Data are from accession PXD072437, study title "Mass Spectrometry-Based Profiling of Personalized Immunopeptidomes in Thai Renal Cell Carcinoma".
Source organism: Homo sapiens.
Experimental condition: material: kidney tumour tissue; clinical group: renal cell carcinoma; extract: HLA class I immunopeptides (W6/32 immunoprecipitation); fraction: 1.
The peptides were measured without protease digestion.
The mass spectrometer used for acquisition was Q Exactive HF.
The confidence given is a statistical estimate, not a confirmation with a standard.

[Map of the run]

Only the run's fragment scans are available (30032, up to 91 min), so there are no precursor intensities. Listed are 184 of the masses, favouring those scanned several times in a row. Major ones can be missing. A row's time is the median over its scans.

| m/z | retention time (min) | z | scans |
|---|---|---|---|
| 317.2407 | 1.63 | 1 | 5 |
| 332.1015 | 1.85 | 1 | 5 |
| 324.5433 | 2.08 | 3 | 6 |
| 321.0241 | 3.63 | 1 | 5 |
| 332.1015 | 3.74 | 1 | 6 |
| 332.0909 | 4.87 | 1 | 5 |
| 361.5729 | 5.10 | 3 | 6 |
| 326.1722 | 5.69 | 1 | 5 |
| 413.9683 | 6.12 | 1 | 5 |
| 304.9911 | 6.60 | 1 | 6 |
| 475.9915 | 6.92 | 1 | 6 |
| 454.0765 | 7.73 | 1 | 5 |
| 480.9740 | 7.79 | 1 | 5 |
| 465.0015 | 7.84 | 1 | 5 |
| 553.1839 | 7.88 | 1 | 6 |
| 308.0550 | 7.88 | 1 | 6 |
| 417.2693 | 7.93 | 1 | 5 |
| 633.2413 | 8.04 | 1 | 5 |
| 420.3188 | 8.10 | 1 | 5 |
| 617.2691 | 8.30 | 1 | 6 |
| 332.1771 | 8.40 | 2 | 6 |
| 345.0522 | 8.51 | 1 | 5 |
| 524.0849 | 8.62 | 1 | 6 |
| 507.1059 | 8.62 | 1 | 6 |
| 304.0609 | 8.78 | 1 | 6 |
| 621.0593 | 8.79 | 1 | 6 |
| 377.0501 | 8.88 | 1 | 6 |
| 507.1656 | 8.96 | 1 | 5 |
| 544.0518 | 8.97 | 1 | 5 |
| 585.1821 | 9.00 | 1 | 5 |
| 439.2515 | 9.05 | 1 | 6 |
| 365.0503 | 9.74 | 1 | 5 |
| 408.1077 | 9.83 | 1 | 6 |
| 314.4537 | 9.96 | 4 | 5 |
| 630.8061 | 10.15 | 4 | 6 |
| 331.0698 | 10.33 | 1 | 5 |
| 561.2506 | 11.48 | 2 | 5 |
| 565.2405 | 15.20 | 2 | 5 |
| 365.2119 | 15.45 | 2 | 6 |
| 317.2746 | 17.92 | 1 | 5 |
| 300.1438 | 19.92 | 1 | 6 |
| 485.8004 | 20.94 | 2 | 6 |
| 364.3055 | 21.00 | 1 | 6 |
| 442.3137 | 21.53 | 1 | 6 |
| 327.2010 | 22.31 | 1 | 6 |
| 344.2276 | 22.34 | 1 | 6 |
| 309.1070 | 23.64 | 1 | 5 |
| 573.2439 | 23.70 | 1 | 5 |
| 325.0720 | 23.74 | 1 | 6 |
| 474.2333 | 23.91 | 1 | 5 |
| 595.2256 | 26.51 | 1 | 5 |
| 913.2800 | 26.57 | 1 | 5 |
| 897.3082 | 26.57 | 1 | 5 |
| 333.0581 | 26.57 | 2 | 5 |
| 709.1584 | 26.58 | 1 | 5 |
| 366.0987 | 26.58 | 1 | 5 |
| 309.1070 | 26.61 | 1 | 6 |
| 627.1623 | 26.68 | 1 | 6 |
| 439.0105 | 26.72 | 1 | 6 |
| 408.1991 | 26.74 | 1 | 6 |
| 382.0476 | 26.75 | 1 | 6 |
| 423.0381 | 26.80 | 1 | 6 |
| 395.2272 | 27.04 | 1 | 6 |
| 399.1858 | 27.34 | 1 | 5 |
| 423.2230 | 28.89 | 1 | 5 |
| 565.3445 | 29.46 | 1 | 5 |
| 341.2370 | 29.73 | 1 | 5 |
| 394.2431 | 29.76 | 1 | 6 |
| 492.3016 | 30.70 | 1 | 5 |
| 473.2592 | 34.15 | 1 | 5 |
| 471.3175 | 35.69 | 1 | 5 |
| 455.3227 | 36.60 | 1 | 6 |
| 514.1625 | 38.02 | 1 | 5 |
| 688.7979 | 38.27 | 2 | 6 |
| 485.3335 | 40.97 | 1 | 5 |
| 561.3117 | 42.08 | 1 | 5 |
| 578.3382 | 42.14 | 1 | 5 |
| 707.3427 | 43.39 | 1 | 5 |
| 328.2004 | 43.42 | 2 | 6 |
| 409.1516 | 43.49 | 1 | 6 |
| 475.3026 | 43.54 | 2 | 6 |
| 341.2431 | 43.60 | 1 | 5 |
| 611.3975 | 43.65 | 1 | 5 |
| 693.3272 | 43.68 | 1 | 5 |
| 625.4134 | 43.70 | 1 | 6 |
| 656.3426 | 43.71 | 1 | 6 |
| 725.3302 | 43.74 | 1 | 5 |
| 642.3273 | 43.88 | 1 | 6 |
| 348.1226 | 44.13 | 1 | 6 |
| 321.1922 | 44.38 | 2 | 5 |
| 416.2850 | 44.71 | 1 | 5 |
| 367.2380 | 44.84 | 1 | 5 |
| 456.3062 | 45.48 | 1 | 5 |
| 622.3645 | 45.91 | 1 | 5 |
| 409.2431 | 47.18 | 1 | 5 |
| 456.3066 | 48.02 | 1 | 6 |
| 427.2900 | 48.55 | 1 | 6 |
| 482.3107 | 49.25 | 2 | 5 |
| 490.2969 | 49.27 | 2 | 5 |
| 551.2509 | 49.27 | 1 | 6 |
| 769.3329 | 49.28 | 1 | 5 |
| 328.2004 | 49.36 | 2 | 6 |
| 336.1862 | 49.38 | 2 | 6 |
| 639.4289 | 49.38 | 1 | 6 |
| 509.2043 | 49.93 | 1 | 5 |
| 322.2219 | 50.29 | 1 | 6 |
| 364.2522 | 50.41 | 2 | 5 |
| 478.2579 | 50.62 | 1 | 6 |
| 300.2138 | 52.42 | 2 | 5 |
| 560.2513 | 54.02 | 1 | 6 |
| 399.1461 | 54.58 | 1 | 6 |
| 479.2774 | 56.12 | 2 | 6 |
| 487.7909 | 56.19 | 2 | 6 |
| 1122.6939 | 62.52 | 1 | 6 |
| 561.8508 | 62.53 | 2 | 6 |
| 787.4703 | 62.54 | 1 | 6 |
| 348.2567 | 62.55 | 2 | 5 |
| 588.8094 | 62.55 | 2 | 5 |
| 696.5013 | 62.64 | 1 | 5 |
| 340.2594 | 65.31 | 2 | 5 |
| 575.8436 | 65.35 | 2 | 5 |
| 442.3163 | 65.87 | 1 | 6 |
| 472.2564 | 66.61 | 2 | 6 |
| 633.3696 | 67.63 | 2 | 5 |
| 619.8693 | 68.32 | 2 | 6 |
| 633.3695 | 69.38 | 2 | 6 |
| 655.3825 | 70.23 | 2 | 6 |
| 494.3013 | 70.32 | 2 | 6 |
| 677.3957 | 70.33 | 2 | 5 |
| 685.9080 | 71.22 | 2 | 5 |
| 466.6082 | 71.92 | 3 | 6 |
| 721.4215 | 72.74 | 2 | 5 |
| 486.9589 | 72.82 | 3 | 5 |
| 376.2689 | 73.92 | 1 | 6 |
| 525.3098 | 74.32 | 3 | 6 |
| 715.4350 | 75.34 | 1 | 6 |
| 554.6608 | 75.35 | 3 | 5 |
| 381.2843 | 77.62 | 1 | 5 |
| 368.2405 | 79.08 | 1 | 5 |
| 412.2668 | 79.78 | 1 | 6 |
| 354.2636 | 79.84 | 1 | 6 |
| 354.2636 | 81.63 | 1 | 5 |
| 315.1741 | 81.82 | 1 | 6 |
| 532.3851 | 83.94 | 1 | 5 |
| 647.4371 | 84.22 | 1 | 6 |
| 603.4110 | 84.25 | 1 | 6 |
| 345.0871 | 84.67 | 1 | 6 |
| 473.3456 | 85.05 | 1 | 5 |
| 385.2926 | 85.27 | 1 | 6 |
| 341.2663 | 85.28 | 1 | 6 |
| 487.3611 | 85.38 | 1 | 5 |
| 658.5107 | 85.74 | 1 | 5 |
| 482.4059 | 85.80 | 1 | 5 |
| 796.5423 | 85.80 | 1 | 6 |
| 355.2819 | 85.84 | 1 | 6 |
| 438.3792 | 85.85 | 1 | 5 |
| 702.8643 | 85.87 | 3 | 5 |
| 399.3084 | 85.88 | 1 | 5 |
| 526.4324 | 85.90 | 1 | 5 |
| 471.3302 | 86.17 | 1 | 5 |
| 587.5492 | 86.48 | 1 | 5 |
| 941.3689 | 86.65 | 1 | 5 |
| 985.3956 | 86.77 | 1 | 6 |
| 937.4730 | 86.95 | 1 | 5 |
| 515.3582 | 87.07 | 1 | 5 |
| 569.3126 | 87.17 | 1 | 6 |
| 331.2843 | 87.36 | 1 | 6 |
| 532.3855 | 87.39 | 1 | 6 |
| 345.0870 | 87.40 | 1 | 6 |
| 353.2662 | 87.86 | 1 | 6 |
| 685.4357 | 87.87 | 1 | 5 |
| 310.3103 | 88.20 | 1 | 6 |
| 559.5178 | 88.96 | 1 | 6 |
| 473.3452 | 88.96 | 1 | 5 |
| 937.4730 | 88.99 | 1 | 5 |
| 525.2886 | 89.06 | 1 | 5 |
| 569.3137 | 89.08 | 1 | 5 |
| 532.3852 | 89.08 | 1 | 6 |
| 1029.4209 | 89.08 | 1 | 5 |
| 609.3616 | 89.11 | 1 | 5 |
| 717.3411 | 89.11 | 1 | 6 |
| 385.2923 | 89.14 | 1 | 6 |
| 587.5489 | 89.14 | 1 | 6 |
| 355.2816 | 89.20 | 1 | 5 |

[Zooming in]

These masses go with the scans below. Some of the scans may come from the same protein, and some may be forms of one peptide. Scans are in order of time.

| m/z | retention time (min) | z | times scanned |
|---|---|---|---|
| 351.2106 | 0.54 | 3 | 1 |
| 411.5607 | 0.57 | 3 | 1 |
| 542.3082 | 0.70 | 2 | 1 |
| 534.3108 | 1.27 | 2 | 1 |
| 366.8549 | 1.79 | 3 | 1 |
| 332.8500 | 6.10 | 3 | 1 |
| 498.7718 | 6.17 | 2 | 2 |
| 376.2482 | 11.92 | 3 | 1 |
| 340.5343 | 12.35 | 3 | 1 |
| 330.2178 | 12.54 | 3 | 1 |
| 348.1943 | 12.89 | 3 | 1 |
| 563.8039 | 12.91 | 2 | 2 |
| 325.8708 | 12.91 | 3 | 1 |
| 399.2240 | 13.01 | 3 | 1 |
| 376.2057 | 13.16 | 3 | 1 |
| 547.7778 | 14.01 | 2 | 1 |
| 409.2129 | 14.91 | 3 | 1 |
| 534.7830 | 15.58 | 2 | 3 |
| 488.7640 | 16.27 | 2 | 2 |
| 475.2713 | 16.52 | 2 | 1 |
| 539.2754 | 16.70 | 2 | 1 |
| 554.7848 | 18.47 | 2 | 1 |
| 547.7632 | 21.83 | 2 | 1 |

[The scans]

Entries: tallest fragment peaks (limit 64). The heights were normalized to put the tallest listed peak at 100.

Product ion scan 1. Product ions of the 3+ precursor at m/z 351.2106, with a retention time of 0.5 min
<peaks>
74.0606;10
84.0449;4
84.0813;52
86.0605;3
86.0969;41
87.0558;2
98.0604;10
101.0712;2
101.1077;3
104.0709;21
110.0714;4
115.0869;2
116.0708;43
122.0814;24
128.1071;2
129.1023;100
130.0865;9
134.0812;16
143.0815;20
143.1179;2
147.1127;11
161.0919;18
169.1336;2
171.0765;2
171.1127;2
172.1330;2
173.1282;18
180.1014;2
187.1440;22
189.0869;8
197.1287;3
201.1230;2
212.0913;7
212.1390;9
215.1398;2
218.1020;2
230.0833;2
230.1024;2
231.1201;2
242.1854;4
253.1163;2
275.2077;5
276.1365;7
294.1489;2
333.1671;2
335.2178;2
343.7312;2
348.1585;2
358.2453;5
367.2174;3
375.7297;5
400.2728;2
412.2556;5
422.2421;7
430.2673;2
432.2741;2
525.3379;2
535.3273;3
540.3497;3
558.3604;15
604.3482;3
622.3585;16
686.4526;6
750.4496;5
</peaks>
Likeliest peptide: TSLKSIM(ox)KK, 0.55; or STLKSIM(ox)KK, 0.45
Another sequence also explains some of the peaks.
Fragment assignments, taking the likeliest candidate:
- y1-H2O, 129.10
- Imm-K-NH3, 84.08
- Imm-L/I, 86.10
- a2, 161.09
- y5, 622.36
- y5-CH4SO, 558.36
- y1, 147.11
- y1++, 74.06
- y1-NH3, 130.09
- b2, 189.09
- y3, 422.24
- y6-CH4SO, 686.45
- y3-CH4SO, 358.25
- b4-H2O, 412.26
- y2, 275.21
- y6++, 375.73
- y6, 750.45
- y6-NH3++, 367.22
- Imm-K, 101.11
- y4, 535.33
- y5-H2O, 604.35
- y7-CH4SO++, 400.27
- y7++, 432.27
- b4, 430.27
- b2-H2O, 171.08
- internal-SIM(ox), 348.16
- y6-CH4SO++, 343.73

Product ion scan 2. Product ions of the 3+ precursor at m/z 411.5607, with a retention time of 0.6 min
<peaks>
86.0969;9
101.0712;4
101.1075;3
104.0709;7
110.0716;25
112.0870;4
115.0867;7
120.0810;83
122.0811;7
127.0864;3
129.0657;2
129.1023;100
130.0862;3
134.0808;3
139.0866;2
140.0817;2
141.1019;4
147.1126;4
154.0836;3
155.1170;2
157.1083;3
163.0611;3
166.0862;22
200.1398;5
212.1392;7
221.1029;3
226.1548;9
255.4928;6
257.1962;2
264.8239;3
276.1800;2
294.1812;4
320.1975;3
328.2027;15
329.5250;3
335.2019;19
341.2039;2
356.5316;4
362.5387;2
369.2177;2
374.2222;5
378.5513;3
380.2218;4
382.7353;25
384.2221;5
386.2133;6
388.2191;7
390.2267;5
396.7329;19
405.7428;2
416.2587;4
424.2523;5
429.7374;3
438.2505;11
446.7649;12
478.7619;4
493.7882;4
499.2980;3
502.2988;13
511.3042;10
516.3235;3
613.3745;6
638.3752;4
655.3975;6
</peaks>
Likeliest peptide: RTQIRHM(ox)KF, 0.99
Fragment assignments:
- Imm-F, 120.08
- Imm-H, 110.07
- y1, 166.09
- b6++, 396.73
- b5++, 328.20
- Imm-L/I, 86.10
- b6-NH3++, 388.22
- b5, 655.40
- b3, 386.21
- p-CH4SO+++, 390.23
- Imm-R-NH3, 112.09
- y2, 294.18
- b5-NH3, 638.38
- Imm-Q, 101.07
- Imm-K, 101.11
- b4, 499.30

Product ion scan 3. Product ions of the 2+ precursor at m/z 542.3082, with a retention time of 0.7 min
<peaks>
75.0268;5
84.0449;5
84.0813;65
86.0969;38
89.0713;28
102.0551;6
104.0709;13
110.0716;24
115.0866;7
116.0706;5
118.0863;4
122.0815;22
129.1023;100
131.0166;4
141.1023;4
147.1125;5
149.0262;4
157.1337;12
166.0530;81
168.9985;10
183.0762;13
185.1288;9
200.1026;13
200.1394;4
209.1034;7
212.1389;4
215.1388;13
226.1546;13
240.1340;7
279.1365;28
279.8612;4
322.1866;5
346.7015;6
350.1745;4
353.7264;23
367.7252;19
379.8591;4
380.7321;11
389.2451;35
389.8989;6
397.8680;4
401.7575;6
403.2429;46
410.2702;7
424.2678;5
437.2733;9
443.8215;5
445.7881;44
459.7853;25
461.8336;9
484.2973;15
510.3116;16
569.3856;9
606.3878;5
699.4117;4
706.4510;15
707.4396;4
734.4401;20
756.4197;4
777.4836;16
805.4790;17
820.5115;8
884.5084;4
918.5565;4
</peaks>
Likeliest peptide: AQKRIHALM(ox), 0.99
Fragment assignments:
- y1, 166.05
- Imm-K-NH3, 84.08
- b7++, 403.24
- Imm-L/I, 86.10
- y2, 279.14
- b8++, 459.79
- Imm-H, 110.07
- b6, 734.44
- b6++, 367.73
- b7, 805.48
- p-CH4SO++, 510.31
- a7, 777.48
- b4, 484.30
- a6, 706.45
- y2-CH4SO, 215.14
- b2, 200.10
- b2-NH3, 183.08
- y7-CH4SO, 820.51
- y1-CH4SO, 102.06
- Imm-Q-NH3, 84.04
- internal-IHA, 322.19
- y3, 350.17
- y6, 756.42
- b8, 918.56
- y7, 884.51

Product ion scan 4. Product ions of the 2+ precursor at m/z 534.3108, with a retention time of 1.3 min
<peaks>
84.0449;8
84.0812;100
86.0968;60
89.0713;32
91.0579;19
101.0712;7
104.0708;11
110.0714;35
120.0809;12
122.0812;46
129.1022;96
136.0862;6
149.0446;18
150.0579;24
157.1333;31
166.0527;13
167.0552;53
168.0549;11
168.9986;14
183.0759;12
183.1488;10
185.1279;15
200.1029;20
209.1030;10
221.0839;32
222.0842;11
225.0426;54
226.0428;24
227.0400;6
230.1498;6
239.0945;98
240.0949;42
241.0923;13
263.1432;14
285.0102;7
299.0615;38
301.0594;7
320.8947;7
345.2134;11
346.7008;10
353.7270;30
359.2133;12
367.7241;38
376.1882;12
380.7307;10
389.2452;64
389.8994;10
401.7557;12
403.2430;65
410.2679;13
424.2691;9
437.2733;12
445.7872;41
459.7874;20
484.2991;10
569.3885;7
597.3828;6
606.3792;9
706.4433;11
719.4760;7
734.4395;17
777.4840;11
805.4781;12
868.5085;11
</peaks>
Against scan 3, this peptide measures about 15.99 Da lighter. The peaks in common include scan 3's b2, b4, b6, b6++, b7, b7++ and b8++. Shifted by that mass: scan 3's y1 to 150.06, y2 to 263.14.
Likeliest peptide: AQKRIHALM, 0.99
Fragment assignments:
- Imm-K-NH3, 84.08
- b7++, 403.24
- Imm-L/I, 86.10
- b6++, 367.72
- Imm-H, 110.07
- y1, 150.06
- b8++, 459.79
- b2, 200.10
- b6, 734.44
- y2, 263.14
- b2-NH3, 183.08
- b6-NH3++, 359.21
- b7, 805.48
- a7, 777.48
- a6, 706.44
- b4, 484.30
- Imm-Q-NH3, 84.04
- Imm-Q, 101.07
- a5, 569.39
- b5, 597.38

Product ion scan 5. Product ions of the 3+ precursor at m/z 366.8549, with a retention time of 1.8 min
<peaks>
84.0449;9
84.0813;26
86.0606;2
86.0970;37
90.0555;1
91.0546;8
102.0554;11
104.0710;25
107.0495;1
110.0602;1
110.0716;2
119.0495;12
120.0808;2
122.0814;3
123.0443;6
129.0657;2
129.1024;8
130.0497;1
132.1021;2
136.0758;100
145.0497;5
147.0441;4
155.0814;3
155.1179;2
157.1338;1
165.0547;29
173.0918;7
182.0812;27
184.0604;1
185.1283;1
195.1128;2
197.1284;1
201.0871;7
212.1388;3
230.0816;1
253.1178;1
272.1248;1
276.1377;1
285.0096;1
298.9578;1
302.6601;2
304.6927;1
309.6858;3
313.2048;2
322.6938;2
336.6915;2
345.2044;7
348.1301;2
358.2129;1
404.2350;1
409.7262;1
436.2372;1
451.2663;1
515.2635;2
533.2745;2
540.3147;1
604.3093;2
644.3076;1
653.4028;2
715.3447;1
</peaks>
Likeliest peptide: KM(ox)KEIAEAY, 0.80; or FQKEALAEY, 0.05
Another sequence also explains some of the peaks.
Fragment assignments, taking the likeliest candidate:
- Imm-Y, 136.08
- Imm-L/I, 86.10
- y1, 182.08
- Imm-K-NH3, 84.08
- Imm-E, 102.06
- Imm-E-H2O, 84.04
- internal-AE, 201.09
- internal-AE-CO, 173.09
- b2-CH4SO, 212.14
- b4, 533.27
- b6-CH4SO, 653.40
- b4-H2O, 515.26
- b2, 276.14
- internal-IA-CO, 157.13
- internal-IA, 185.13
- b3, 404.24
- internal-AEA, 272.12
- y2, 253.12

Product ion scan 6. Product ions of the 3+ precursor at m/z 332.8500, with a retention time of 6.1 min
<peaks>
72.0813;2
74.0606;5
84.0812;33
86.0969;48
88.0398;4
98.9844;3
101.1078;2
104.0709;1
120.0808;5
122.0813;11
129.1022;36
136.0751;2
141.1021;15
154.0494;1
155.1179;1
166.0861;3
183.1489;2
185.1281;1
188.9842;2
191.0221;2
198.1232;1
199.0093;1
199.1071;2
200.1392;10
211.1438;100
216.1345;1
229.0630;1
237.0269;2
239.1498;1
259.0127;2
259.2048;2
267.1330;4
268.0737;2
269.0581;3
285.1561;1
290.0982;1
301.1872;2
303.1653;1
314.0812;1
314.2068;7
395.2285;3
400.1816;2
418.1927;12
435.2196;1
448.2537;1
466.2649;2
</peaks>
Likeliest peptide: KSSDIAKTF, 0.99
Fragment assignments:
- Imm-L/I, 86.10
- Imm-K-NH3, 84.08
- b4, 418.19
- Imm-F, 120.08
- Imm-T, 74.06
- y2, 267.13
- Imm-D, 88.04
- y1, 166.09
- y3, 395.23
- internal-AKT, 301.19
- y4, 466.26
- b4-H2O, 400.18
- a1, 101.11
- b2-NH3, 199.11
- b3-H2O, 285.16
- b2-H2O, 198.12
- b2, 216.13
- y4-H2O, 448.25
- b3, 303.17
- internal-SSD, 290.10

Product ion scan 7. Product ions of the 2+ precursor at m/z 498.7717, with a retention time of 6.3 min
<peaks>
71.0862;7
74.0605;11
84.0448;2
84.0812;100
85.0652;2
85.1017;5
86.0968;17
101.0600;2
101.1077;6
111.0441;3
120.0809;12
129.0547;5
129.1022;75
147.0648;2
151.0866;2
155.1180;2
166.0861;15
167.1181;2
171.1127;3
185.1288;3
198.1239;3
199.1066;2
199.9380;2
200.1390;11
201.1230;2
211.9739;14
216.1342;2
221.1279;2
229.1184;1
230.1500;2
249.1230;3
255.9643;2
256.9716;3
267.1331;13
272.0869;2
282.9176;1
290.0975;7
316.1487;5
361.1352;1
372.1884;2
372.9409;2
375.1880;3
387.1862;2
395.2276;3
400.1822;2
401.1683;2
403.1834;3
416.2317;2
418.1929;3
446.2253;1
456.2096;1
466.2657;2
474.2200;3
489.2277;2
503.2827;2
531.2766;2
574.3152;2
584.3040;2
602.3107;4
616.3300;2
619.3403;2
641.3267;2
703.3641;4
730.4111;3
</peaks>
Same neutral mass as scan 6, at another charge and at about the same time. Shared peaks include that scan's b2, b4, y1, y2, y3 and y4.
Likeliest peptide: KSSDIAKTF, 0.98
Fragment assignments:
- Imm-K-NH3, 84.08
- Imm-L/I, 86.10
- y1, 166.09
- y2, 267.13
- Imm-F, 120.08
- Imm-T, 74.06
- internal-SSD, 290.10
- a1, 101.11
- internal-SDI, 316.15
- b6, 602.31
- y2-H2O, 249.12
- y3, 395.23
- b4, 418.19
- b2-H2O, 198.12
- internal-SSDI, 403.18
- b7, 730.41
- internal-SDIA, 387.19
- internal-SSD-H2O, 272.09
- b5, 531.28
- a5, 503.28
- b4-NH3, 401.17
- b2-NH3, 199.11
- b4-H2O, 400.18
- b6-H2O, 584.30
- y4, 466.27
- b2, 216.13
- a6, 574.32
- b8++, 416.23

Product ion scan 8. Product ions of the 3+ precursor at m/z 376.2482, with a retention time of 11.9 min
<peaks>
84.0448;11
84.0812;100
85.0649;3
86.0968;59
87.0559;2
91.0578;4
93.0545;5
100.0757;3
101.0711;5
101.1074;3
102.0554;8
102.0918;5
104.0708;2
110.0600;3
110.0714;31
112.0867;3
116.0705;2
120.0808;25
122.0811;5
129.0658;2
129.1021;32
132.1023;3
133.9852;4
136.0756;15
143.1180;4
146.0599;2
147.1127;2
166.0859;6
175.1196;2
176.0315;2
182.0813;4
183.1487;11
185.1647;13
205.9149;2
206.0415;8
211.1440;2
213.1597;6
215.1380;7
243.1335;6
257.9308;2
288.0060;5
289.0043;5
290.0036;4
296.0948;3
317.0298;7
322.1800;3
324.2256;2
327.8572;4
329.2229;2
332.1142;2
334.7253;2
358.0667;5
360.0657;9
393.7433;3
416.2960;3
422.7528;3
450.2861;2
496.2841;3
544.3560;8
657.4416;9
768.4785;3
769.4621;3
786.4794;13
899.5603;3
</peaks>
Likeliest peptide: KVLELQRKL, 0.99
Fragment assignments:
- Imm-K-NH3, 84.08
- Imm-L/I, 86.10
- y6, 786.48
- Imm-E-H2O, 84.04
- y5, 657.44
- y4, 544.36
- Imm-E, 102.06
- Imm-Q, 101.07
- y6-NH3, 769.46
- y6++, 393.74
- y3, 416.30
- a1, 101.11
- y6-H2O, 768.48
- Imm-R-NH3, 112.09
- y1, 132.10
- y7, 899.56
- b2-NH3, 211.14
- b3-NH3, 324.23
- y7++, 450.29
- y5++, 329.22

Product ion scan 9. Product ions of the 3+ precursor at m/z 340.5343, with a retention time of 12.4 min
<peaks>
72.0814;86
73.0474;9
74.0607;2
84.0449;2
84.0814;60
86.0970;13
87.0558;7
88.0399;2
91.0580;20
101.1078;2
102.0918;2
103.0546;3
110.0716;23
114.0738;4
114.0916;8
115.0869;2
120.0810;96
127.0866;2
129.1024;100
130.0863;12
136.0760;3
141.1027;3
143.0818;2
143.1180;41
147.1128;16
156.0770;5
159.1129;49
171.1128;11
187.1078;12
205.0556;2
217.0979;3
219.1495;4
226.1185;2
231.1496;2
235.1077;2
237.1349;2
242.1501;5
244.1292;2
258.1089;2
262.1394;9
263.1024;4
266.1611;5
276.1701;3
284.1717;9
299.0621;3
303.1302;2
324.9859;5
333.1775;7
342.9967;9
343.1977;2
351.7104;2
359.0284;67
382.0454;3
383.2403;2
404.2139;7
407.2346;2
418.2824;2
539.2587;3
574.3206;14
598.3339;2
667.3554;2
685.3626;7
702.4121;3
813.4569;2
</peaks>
Likeliest peptide: AVFKGIAADK, 0.99
Fragment assignments:
- y1-H2O, 129.10
- Imm-F, 120.08
- Imm-V, 72.08
- Imm-K-NH3, 84.08
- a2, 143.12
- y1, 147.11
- y6, 574.32
- Imm-L/I, 86.10
- y1-NH3, 130.09
- b2, 171.11
- y2, 262.14
- y4, 404.21
- y3, 333.18
- internal-GIA, 242.15
- y7, 702.41
- internal-FK, 276.17
- y2-H2O, 244.13
- internal-AAD, 258.11
- Imm-K, 101.11
- internal-AA-CO, 115.09
- y7-NH3++, 343.20
- Imm-D, 88.04
- y1++, 74.06
- internal-AA, 143.08
- y7++, 351.71

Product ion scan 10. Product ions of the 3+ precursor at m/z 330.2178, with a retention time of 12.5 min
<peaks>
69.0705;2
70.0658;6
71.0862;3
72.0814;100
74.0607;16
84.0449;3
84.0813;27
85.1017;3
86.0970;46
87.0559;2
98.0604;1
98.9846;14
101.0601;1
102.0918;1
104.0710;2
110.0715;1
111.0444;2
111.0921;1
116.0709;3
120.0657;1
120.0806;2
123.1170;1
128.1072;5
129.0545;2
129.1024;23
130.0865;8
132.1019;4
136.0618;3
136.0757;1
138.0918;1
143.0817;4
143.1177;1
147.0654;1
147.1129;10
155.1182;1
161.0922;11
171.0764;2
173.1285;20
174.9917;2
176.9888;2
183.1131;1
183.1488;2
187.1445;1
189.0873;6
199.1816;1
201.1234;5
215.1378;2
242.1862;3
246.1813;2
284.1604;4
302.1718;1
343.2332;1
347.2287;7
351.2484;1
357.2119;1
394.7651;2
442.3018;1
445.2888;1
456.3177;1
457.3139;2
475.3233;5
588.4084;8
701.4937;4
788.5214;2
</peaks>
Likeliest peptide: VTSLLKTVK, 0.99
Fragment assignments:
- Imm-V, 72.08
- Imm-L/I, 86.10
- Imm-K-NH3, 84.08
- y1-H2O, 129.10
- a2, 173.13
- y1++, 74.06
- internal-TS-CO, 161.09
- y1, 147.11
- y1-NH3, 130.09
- y5, 588.41
- y3, 347.23
- internal-TS, 189.09
- b2, 201.12
- y4, 475.32
- y6, 701.49
- internal-TSL-H2O, 284.16
- internal-LK, 242.19
- y2, 246.18
- y4-H2O, 457.31
- y7++, 394.77
- y7, 788.52
- internal-TS-H2O, 171.08
- internal-TSL, 302.17
- internal-LKT, 343.23
- y8++, 445.29
- internal-LLKT, 456.32
- b2-H2O, 183.11
- y6++, 351.25
- internal-SLLK, 442.30

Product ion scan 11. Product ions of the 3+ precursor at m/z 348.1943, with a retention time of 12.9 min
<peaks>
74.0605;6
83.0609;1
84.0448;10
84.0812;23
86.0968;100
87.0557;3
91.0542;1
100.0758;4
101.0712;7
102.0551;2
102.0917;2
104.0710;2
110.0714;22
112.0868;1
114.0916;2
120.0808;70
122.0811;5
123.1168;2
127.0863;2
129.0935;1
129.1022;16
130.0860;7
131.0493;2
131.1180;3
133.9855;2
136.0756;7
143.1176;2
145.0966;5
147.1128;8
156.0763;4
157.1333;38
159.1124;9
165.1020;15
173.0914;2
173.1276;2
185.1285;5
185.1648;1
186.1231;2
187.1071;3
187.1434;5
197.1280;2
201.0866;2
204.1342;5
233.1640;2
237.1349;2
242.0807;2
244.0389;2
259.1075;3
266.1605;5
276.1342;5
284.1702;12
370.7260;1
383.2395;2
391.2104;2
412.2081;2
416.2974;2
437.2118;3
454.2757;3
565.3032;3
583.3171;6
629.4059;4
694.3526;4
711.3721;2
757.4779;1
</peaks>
Likeliest peptide: AIFQEAVHK, 0.99
Fragment assignments:
- Imm-L/I, 86.10
- Imm-F, 120.08
- a2, 157.13
- Imm-K-NH3, 84.08
- Imm-H, 110.07
- y1-H2O, 129.10
- y2, 284.17
- Imm-E-H2O, 84.04
- y1, 147.11
- y1-NH3, 130.09
- Imm-Q, 101.07
- y5, 583.32
- y1++, 74.06
- y2-H2O, 266.16
- internal-FQ, 276.13
- b2, 185.13
- y6-NH3, 694.35
- y4, 454.28
- internal-EAVH, 437.21
- y5-H2O, 565.30
- internal-EA-CO, 173.09
- internal-VH, 237.13
- y6, 711.37
- y3, 383.24
- internal-EA, 201.09
- Imm-E, 102.06

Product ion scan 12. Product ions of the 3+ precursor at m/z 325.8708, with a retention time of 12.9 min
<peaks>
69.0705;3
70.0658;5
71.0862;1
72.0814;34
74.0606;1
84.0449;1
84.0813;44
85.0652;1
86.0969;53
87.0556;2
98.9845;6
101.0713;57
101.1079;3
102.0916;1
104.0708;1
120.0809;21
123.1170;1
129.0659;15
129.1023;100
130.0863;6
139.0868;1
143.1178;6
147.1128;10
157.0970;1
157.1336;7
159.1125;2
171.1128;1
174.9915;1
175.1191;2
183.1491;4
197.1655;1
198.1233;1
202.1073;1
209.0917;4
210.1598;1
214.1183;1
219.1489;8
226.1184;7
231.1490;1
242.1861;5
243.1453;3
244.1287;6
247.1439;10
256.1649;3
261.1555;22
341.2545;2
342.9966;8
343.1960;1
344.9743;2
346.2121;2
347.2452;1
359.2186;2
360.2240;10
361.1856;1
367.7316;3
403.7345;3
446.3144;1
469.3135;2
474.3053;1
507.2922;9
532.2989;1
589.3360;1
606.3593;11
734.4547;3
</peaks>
Likeliest peptide: GAIKVFVNK, 0.99
Fragment assignments:
- y1-H2O, 129.10
- a2, 101.07
- Imm-L/I, 86.10
- Imm-K-NH3, 84.08
- Imm-V, 72.08
- y2, 261.16
- Imm-F, 120.08
- b2, 129.07
- y5, 606.36
- internal-VF, 247.14
- y3, 360.22
- y1, 147.11
- y4, 507.29
- internal-VF-CO, 219.15
- y1-NH3, 130.09
- y2-NH3, 244.13
- internal-IK, 242.19
- y6++, 367.73
- y6, 734.45
- y2-H2O, 243.15
- Imm-K, 101.11
- y6-NH3++, 359.22
- b5, 469.31
- Imm-N, 87.06
- internal-VFV, 346.21
- internal-IKV, 341.25
- internal-VN, 214.12
- internal-KVFV, 474.31
- internal-FVN, 361.19
- y3-NH3, 343.20
- y1++, 74.06
- y5-NH3, 589.34

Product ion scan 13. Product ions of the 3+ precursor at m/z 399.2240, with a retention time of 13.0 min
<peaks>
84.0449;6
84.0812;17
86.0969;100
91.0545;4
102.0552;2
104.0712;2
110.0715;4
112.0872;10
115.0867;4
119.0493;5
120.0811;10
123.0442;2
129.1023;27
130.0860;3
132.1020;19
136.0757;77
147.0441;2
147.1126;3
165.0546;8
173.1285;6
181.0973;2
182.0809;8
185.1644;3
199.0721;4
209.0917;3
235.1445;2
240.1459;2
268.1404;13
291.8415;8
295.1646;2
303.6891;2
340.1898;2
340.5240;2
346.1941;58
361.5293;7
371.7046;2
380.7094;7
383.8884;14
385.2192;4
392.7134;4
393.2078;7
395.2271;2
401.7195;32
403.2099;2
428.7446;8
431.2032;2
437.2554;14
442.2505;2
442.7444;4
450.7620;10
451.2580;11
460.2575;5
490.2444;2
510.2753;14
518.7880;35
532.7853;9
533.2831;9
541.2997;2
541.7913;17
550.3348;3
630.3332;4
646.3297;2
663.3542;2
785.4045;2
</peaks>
Likeliest peptide: (pyro)-QRYSKRVYI, 0.99
Fragment assignments:
- Imm-L/I, 86.10
- Imm-Y, 136.08
- b6++, 401.72
- y1, 132.10
- Imm-K-NH3, 84.08
- b2, 268.14
- b7++, 451.26
- Imm-R-NH3, 112.09
- b8++ 13C, 533.28
- b8++, 532.79
- b6-NH3++, 393.21
- a1, 84.04
- b7-NH3++, 442.74
- b6-H2O++, 392.71
- y4, 550.33
- b7-H2O++, 442.25
- y2, 295.16
- b3, 431.20
- b6-NH3, 785.40
- b5, 646.33
- a2, 240.15
- a3, 403.21

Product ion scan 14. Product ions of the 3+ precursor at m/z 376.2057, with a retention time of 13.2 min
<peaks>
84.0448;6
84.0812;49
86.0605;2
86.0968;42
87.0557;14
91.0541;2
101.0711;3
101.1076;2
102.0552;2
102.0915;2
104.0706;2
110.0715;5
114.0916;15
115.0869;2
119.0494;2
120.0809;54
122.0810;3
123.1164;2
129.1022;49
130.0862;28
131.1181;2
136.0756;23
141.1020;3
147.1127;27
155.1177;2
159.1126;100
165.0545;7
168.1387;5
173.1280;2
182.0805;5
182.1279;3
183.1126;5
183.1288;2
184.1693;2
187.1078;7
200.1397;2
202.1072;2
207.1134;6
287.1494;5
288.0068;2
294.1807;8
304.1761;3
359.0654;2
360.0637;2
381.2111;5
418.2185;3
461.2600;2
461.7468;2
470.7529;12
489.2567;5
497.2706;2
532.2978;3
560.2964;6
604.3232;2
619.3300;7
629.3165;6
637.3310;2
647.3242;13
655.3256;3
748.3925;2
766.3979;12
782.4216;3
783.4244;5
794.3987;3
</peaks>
Likeliest peptide: SVFRNAASFK, 0.99
Fragment assignments:
- a2, 159.11
- Imm-F, 120.08
- y1-H2O, 129.10
- Imm-K-NH3, 84.08
- y1-NH3, 130.09
- y1, 147.11
- Imm-N, 87.06
- y8++, 470.75
- y2, 294.18
- b2, 187.11
- y3, 381.21
- internal-FRNA, 489.26
- internal-FR, 304.18
- internal-FRN, 418.22
- y8-H2O++, 461.75
- y6, 637.33
- Imm-K, 101.11
- b5, 604.32

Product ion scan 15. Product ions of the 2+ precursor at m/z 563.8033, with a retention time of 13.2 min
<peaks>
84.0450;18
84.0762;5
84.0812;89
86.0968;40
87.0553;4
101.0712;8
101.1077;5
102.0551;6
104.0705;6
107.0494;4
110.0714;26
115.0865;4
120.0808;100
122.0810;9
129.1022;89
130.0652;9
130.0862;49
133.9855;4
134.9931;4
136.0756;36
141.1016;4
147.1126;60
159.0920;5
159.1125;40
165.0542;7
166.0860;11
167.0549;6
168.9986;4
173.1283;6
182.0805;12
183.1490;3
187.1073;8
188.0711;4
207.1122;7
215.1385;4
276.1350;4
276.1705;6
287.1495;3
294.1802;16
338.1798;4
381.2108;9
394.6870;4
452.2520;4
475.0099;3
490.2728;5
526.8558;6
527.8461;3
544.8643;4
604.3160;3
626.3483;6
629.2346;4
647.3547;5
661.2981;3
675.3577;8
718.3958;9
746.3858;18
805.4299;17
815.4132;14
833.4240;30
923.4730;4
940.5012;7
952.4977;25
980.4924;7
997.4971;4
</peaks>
The same neutral mass as scan 14, at another charge and at about the same time. The peaks in common include that scan's b2, b5, y1, y2 and y3.
Likeliest peptide: SVFRNAASFK, 0.99
Fragment assignments:
- Imm-F, 120.08
- y1-H2O, 129.10
- Imm-K-NH3, 84.08
- y1, 147.11
- y1-NH3, 130.09
- a2, 159.11
- b8, 833.42
- a9, 952.50
- b7, 746.39
- a8, 805.43
- y2, 294.18
- b8-H2O, 815.41
- a7, 718.40
- y3, 381.21
- b2, 187.11
- b6, 675.36
- y8, 940.50
- b9, 980.49
- y2-H2O, 276.17
- Imm-K, 101.11
- b4, 490.27
- y4, 452.25
- y8-NH3, 923.47
- Imm-N, 87.06
- b6++, 338.18
- b5, 604.32

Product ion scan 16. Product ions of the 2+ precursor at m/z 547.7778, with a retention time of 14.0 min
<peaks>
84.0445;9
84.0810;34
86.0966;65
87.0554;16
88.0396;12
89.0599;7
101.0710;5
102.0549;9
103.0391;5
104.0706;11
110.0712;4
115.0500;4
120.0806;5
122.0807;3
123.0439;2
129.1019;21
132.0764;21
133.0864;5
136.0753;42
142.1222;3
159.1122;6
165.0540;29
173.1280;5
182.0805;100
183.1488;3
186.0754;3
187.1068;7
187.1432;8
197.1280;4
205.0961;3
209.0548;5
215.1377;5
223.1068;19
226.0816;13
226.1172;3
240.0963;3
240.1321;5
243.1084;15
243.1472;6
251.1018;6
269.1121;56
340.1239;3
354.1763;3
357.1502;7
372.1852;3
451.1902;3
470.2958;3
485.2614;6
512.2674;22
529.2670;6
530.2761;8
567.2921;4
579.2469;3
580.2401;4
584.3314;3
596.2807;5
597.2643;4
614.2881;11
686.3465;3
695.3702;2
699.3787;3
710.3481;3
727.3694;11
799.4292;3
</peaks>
Likeliest peptide: NQNKELVSY, 0.99
Fragment assignments:
- y1, 182.08
- Imm-L/I, 86.10
- y2, 269.11
- Imm-Y, 136.08
- Imm-K-NH3, 84.08
- a1, 87.06
- b2, 243.11
- b2-NH3, 226.08
- b6, 727.37
- b5, 614.29
- Imm-E, 102.05
- Imm-E-H2O, 84.04
- internal-VS, 187.11
- b3, 357.15
- y2-H2O, 251.10
- internal-VS-CO, 159.11
- Imm-Q, 101.07
- b5-H2O, 596.28
- b5-NH3, 597.26
- b6-NH3, 710.35
- b3-NH3, 340.12
- a6, 699.38
- internal-NKE, 372.19
- internal-KELV, 470.30
- internal-NKE-H2O, 354.18

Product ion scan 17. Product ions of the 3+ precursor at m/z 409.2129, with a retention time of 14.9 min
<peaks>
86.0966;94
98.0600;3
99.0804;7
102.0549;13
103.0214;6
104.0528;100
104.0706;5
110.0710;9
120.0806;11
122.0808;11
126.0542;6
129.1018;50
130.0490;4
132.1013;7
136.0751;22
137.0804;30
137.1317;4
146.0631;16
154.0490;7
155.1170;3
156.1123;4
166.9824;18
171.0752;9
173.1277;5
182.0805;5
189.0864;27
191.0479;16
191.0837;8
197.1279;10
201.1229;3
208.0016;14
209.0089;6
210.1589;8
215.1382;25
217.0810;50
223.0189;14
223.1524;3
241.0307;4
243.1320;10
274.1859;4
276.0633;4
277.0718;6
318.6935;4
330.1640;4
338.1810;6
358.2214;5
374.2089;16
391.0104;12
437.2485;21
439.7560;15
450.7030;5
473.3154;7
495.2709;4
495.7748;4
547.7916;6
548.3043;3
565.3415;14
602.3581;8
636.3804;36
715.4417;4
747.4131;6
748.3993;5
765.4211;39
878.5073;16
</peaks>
Likeliest peptide: MSEIEAKVRY, 0.99
Fragment assignments:
- Imm-M, 104.05
- Imm-L/I, 86.10
- internal-SE, 217.08
- y6, 765.42
- y5, 636.38
- internal-SE-CO, 189.09
- internal-EI-CO, 215.14
- Imm-Y, 136.08
- y3, 437.25
- y7, 878.51
- y6-H2O++, 374.21
- y7++, 439.76
- y4, 565.34
- Imm-E, 102.05
- internal-EI, 243.13
- a2, 191.08
- y2, 338.18
- y6-H2O, 747.41
- y9++, 547.79
- y1, 182.08
- y6-NH3, 748.40
- internal-SEI, 330.16
- y5++, 318.69
- y8-H2O++ 13C, 495.77
- y8-H2O++, 495.27

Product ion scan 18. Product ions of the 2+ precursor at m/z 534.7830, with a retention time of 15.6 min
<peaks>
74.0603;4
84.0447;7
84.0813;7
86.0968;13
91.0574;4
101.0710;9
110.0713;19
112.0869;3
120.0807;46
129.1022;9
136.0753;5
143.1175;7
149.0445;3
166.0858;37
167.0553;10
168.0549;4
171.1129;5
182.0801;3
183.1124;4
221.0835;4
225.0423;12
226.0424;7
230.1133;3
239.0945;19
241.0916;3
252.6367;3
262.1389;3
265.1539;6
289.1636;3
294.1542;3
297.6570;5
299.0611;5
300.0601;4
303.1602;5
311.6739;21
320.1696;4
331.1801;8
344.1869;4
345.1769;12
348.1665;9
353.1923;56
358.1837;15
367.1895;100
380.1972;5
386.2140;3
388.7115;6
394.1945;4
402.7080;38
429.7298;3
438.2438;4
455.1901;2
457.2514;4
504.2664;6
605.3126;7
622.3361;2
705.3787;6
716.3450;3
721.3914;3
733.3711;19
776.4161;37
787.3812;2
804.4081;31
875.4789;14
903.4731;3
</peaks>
Likeliest peptide: (pyro)-QVHRTQAVF, 0.99
Fragment assignments:
- b6++, 367.19
- Imm-F, 120.08
- b7++, 402.71
- y1, 166.09
- a7, 776.42
- b7, 804.41
- b6, 733.37
- Imm-H, 110.07
- b6-H2O++, 358.18
- a8, 875.48
- Imm-Q, 101.07
- b3, 348.17
- a1, 84.04
- internal-AV-CO, 143.12
- b5, 605.31
- b4, 504.27
- y2, 265.15
- a6, 705.38
- internal-AV, 171.11
- b5++, 303.16
- a2, 183.11
- b7-NH3++, 394.19
- a3, 320.17
- internal-RTQA, 457.25
- Imm-T, 74.06
- y6, 721.39
- internal-RTQ, 386.21
- internal-TQ, 230.11
- b6-NH3, 716.35
- y7++, 429.73
- Imm-R-NH3, 112.09
- b5-H2O++, 294.15
- b4++, 252.64
- b8, 903.47
- b7-NH3, 787.38

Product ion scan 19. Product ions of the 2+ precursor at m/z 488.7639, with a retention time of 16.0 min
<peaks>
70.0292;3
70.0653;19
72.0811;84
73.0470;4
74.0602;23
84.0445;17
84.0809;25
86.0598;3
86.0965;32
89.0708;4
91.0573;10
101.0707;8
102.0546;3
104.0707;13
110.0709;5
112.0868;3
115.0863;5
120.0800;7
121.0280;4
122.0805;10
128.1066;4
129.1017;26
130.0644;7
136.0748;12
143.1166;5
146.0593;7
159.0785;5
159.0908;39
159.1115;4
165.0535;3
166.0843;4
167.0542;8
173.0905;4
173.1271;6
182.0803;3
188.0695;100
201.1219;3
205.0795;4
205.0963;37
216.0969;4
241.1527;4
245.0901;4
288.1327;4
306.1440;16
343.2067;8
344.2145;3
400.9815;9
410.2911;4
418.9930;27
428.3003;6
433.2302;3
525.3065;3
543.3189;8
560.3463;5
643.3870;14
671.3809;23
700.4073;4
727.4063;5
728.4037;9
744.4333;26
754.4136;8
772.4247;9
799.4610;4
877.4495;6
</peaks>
Likeliest peptide: VSRLSQTW, 0.98
Fragment assignments:
- Imm-V, 72.08
- Imm-W, 159.09
- y1, 205.10
- Imm-L/I, 86.10
- a7, 744.43
- b6, 671.38
- Imm-T, 74.06
- Imm-Q-NH3, 84.04
- y2, 306.14
- a6, 643.39
- b7, 772.42
- b5, 543.32
- b7-H2O, 754.41
- b3, 343.21
- Imm-Q, 101.07
- y7, 877.45
- a2, 159.11
- y2-H2O, 288.13
- Imm-R-NH3, 112.09

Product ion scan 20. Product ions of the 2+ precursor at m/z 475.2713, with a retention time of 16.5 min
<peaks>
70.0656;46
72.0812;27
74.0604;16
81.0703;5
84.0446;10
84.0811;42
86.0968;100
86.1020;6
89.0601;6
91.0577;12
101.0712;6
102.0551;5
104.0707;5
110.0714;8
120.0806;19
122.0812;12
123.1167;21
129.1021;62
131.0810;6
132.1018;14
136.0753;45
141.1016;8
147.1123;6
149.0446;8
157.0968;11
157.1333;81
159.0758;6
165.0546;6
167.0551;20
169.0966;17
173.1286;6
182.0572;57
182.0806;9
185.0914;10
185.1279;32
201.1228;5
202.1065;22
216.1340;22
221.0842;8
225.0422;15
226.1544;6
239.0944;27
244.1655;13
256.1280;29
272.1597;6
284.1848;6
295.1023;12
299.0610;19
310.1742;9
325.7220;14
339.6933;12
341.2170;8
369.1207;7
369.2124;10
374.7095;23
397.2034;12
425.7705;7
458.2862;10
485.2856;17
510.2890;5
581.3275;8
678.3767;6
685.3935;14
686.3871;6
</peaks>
Likeliest peptide: AISPAISKY, 0.99
Fragment assignments:
- Imm-L/I, 86.10
- a2, 157.13
- Imm-P, 70.07
- Imm-Y, 136.08
- Imm-K-NH3, 84.08
- b2, 185.13
- internal-SPA, 256.13
- a3, 244.17
- y6++, 339.69
- y3, 397.20
- b4, 369.21
- y1, 182.08
- y2, 310.17
- a4, 341.22
- y5, 581.33
- y6, 678.38
- b3, 272.16
- y4, 510.29

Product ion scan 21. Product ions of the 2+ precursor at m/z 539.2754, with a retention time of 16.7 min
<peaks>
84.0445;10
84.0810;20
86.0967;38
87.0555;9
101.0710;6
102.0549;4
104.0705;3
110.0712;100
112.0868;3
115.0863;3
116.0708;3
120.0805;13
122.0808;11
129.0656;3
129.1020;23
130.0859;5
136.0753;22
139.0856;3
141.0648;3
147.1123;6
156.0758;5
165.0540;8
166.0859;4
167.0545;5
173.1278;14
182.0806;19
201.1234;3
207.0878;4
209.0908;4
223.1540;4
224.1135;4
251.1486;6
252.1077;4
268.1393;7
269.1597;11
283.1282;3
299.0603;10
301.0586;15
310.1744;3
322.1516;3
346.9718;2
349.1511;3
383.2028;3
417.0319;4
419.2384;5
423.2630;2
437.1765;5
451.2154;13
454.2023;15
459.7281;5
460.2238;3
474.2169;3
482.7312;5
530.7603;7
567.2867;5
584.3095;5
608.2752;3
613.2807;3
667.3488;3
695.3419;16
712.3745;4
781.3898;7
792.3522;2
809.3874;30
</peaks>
Likeliest peptide: (pyro)-QRADLQNHL, 0.99
Fragment assignments:
- Imm-H, 110.07
- Imm-L/I, 86.10
- b7, 809.39
- b6, 695.34
- b4, 454.20
- y2, 269.16
- a1, 84.04
- Imm-N, 87.06
- b2, 268.14
- p-NH3++, 530.76
- a7, 781.39
- Imm-Q, 101.07
- y2-H2O, 251.15
- b4-NH3, 437.18
- b5, 567.29
- internal-NH, 252.11
- internal-NH-CO, 224.11
- a6, 667.35
- Imm-R-NH3, 112.09
- y3, 383.20
- b3-NH3, 322.15

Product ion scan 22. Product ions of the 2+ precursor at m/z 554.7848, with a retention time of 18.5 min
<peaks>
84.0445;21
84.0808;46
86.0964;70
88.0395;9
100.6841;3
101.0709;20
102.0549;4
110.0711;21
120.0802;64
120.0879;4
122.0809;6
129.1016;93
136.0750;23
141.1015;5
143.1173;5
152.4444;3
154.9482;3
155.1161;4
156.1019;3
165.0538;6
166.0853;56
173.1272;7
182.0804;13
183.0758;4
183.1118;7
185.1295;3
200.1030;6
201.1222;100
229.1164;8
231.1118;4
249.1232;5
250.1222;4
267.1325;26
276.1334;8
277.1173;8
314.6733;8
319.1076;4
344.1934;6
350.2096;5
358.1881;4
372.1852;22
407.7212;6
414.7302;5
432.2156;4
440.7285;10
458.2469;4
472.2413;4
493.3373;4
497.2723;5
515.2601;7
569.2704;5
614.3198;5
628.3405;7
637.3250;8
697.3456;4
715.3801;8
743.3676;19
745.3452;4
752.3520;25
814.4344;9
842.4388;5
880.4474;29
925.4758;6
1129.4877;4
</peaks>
Likeliest peptide: DLKDRDVTF, 0.99
Fragment assignments:
- a2, 201.12
- Imm-L/I, 86.10
- Imm-F, 120.08
- y1, 166.09
- Imm-K-NH3, 84.08
- y7, 880.45
- y2, 267.13
- y6, 752.35
- b6++, 372.19
- b6, 743.37
- y7++, 440.73
- a1, 88.04
- a7, 814.43
- b5++, 314.67
- b2, 229.12
- y5, 637.33
- b5, 628.34
- b8-H2O, 925.48
- b7, 842.44
- y2-H2O, 249.12
- y8++, 497.27
- y7-NH3++, 432.22
- b4, 472.24

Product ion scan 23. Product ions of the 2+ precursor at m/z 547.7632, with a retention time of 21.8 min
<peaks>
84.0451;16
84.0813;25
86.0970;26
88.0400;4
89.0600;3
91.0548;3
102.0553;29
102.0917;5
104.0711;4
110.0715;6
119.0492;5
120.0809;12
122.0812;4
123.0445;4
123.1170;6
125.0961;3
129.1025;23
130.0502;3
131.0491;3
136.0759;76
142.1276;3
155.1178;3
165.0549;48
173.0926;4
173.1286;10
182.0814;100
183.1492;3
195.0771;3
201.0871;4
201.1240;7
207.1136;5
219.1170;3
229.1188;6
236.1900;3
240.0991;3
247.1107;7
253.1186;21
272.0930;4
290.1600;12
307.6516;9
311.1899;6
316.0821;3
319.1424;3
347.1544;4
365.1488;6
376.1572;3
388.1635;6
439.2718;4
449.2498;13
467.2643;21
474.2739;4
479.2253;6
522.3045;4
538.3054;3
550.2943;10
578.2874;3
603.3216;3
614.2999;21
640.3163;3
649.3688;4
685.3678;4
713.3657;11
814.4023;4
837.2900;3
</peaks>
Likeliest peptide: (pyro)-QQKVM(ox)VEAY, 0.90
Fragment assignments:
- y1, 182.08
- Imm-Y, 136.08
- Imm-E, 102.06
- Imm-K-NH3, 84.08
- b5, 614.30
- b4, 467.26
- y2, 253.12
- a1, 84.05
- b4-H2O, 449.25
- b6, 713.37
- b5++, 307.65
- internal-VM(ox), 247.11
- internal-VE-CO, 201.12
- internal-VE, 229.12
- a6, 685.37
- b6-CH4SO, 649.37
- internal-EA, 201.09
- internal-EA-CO, 173.09
- internal-KVM(ox)V, 474.27
- internal-M(ox)VE, 376.16
- internal-VM(ox)-CO, 219.12
- b2, 240.10

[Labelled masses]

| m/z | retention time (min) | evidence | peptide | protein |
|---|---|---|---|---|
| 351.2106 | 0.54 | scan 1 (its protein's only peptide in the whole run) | TSLKSIM(ox)KK (uncertain) | KANK4, if the peptide is right (rests on one peptide) |
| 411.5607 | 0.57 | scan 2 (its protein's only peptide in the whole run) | RTQIRHM(ox)KF | CBX6 (rests on one peptide) |
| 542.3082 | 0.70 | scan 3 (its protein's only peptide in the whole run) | AQKRIHALM(ox) | RGS5 (rests on one peptide) |
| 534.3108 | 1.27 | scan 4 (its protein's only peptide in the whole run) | AQKRIHALM | RGS5 (rests on one peptide) |
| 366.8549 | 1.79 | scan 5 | KM(ox)KEIAEAY (uncertain) | HSPA2 (or a close relative), if the peptide is right |
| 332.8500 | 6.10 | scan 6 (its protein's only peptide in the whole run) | KSSDIAKTF | PLS3 (rests on one peptide) |
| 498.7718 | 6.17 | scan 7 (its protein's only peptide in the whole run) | KSSDIAKTF | PLS3 (rests on one peptide) |
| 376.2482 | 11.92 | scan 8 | KVLELQRKL | EEA1 |
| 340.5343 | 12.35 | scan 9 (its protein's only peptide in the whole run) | AVFKGIAADK | SYNRG (rests on one peptide) |
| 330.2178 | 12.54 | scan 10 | VTSLLKTVK | TLN1 (or a close relative) |
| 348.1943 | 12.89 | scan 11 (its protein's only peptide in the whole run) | AIFQEAVHK | IKBKE (rests on one peptide) |
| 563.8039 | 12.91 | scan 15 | SVFRNAASFK | PLIN2 |
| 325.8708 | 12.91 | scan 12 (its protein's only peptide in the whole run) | GAIKVFVNK | WDR44 (rests on one peptide) |
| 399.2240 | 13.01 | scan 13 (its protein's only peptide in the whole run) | (pyro)-QRYSKRVYI | STT3B (rests on one peptide) |
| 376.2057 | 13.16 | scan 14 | SVFRNAASFK | PLIN2 |
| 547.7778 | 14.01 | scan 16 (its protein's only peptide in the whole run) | NQNKELVSY | SCFD1 (rests on one peptide) |
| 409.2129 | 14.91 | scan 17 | MSEIEAKVRY | TLN1 |
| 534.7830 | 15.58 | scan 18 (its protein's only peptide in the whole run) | (pyro)-QVHRTQAVF | CSTF1 (rests on one peptide) |
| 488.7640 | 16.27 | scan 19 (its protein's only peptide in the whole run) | VSRLSQTW | RAPGEF5 (rests on one peptide) |
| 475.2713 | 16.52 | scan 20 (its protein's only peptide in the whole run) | AISPAISKY | MILR1 (rests on one peptide) |
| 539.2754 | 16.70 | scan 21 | (pyro)-QRADLQNHL | EEA1 |
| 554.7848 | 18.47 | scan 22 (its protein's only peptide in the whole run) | DLKDRDVTF | MANF (rests on one peptide) |
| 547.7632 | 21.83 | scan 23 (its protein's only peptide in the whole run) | (pyro)-QQKVM(ox)VEAY | GOLGA3 (rests on one peptide) |

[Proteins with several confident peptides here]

- Scans 8 and 21: 2 peptides of Early endosome antigen 1 (EEA1, Q15075). These scans cover residues 661-669 and 1312-1320 of its 1411 residues.
- Scans 10 and 17: 2 peptides of Talin-1 (TLN1, Q9Y490). These scans cover residues 289-298 and 2125-2133 of its 2541 residues. 1 of the peptides could also come from a close relative.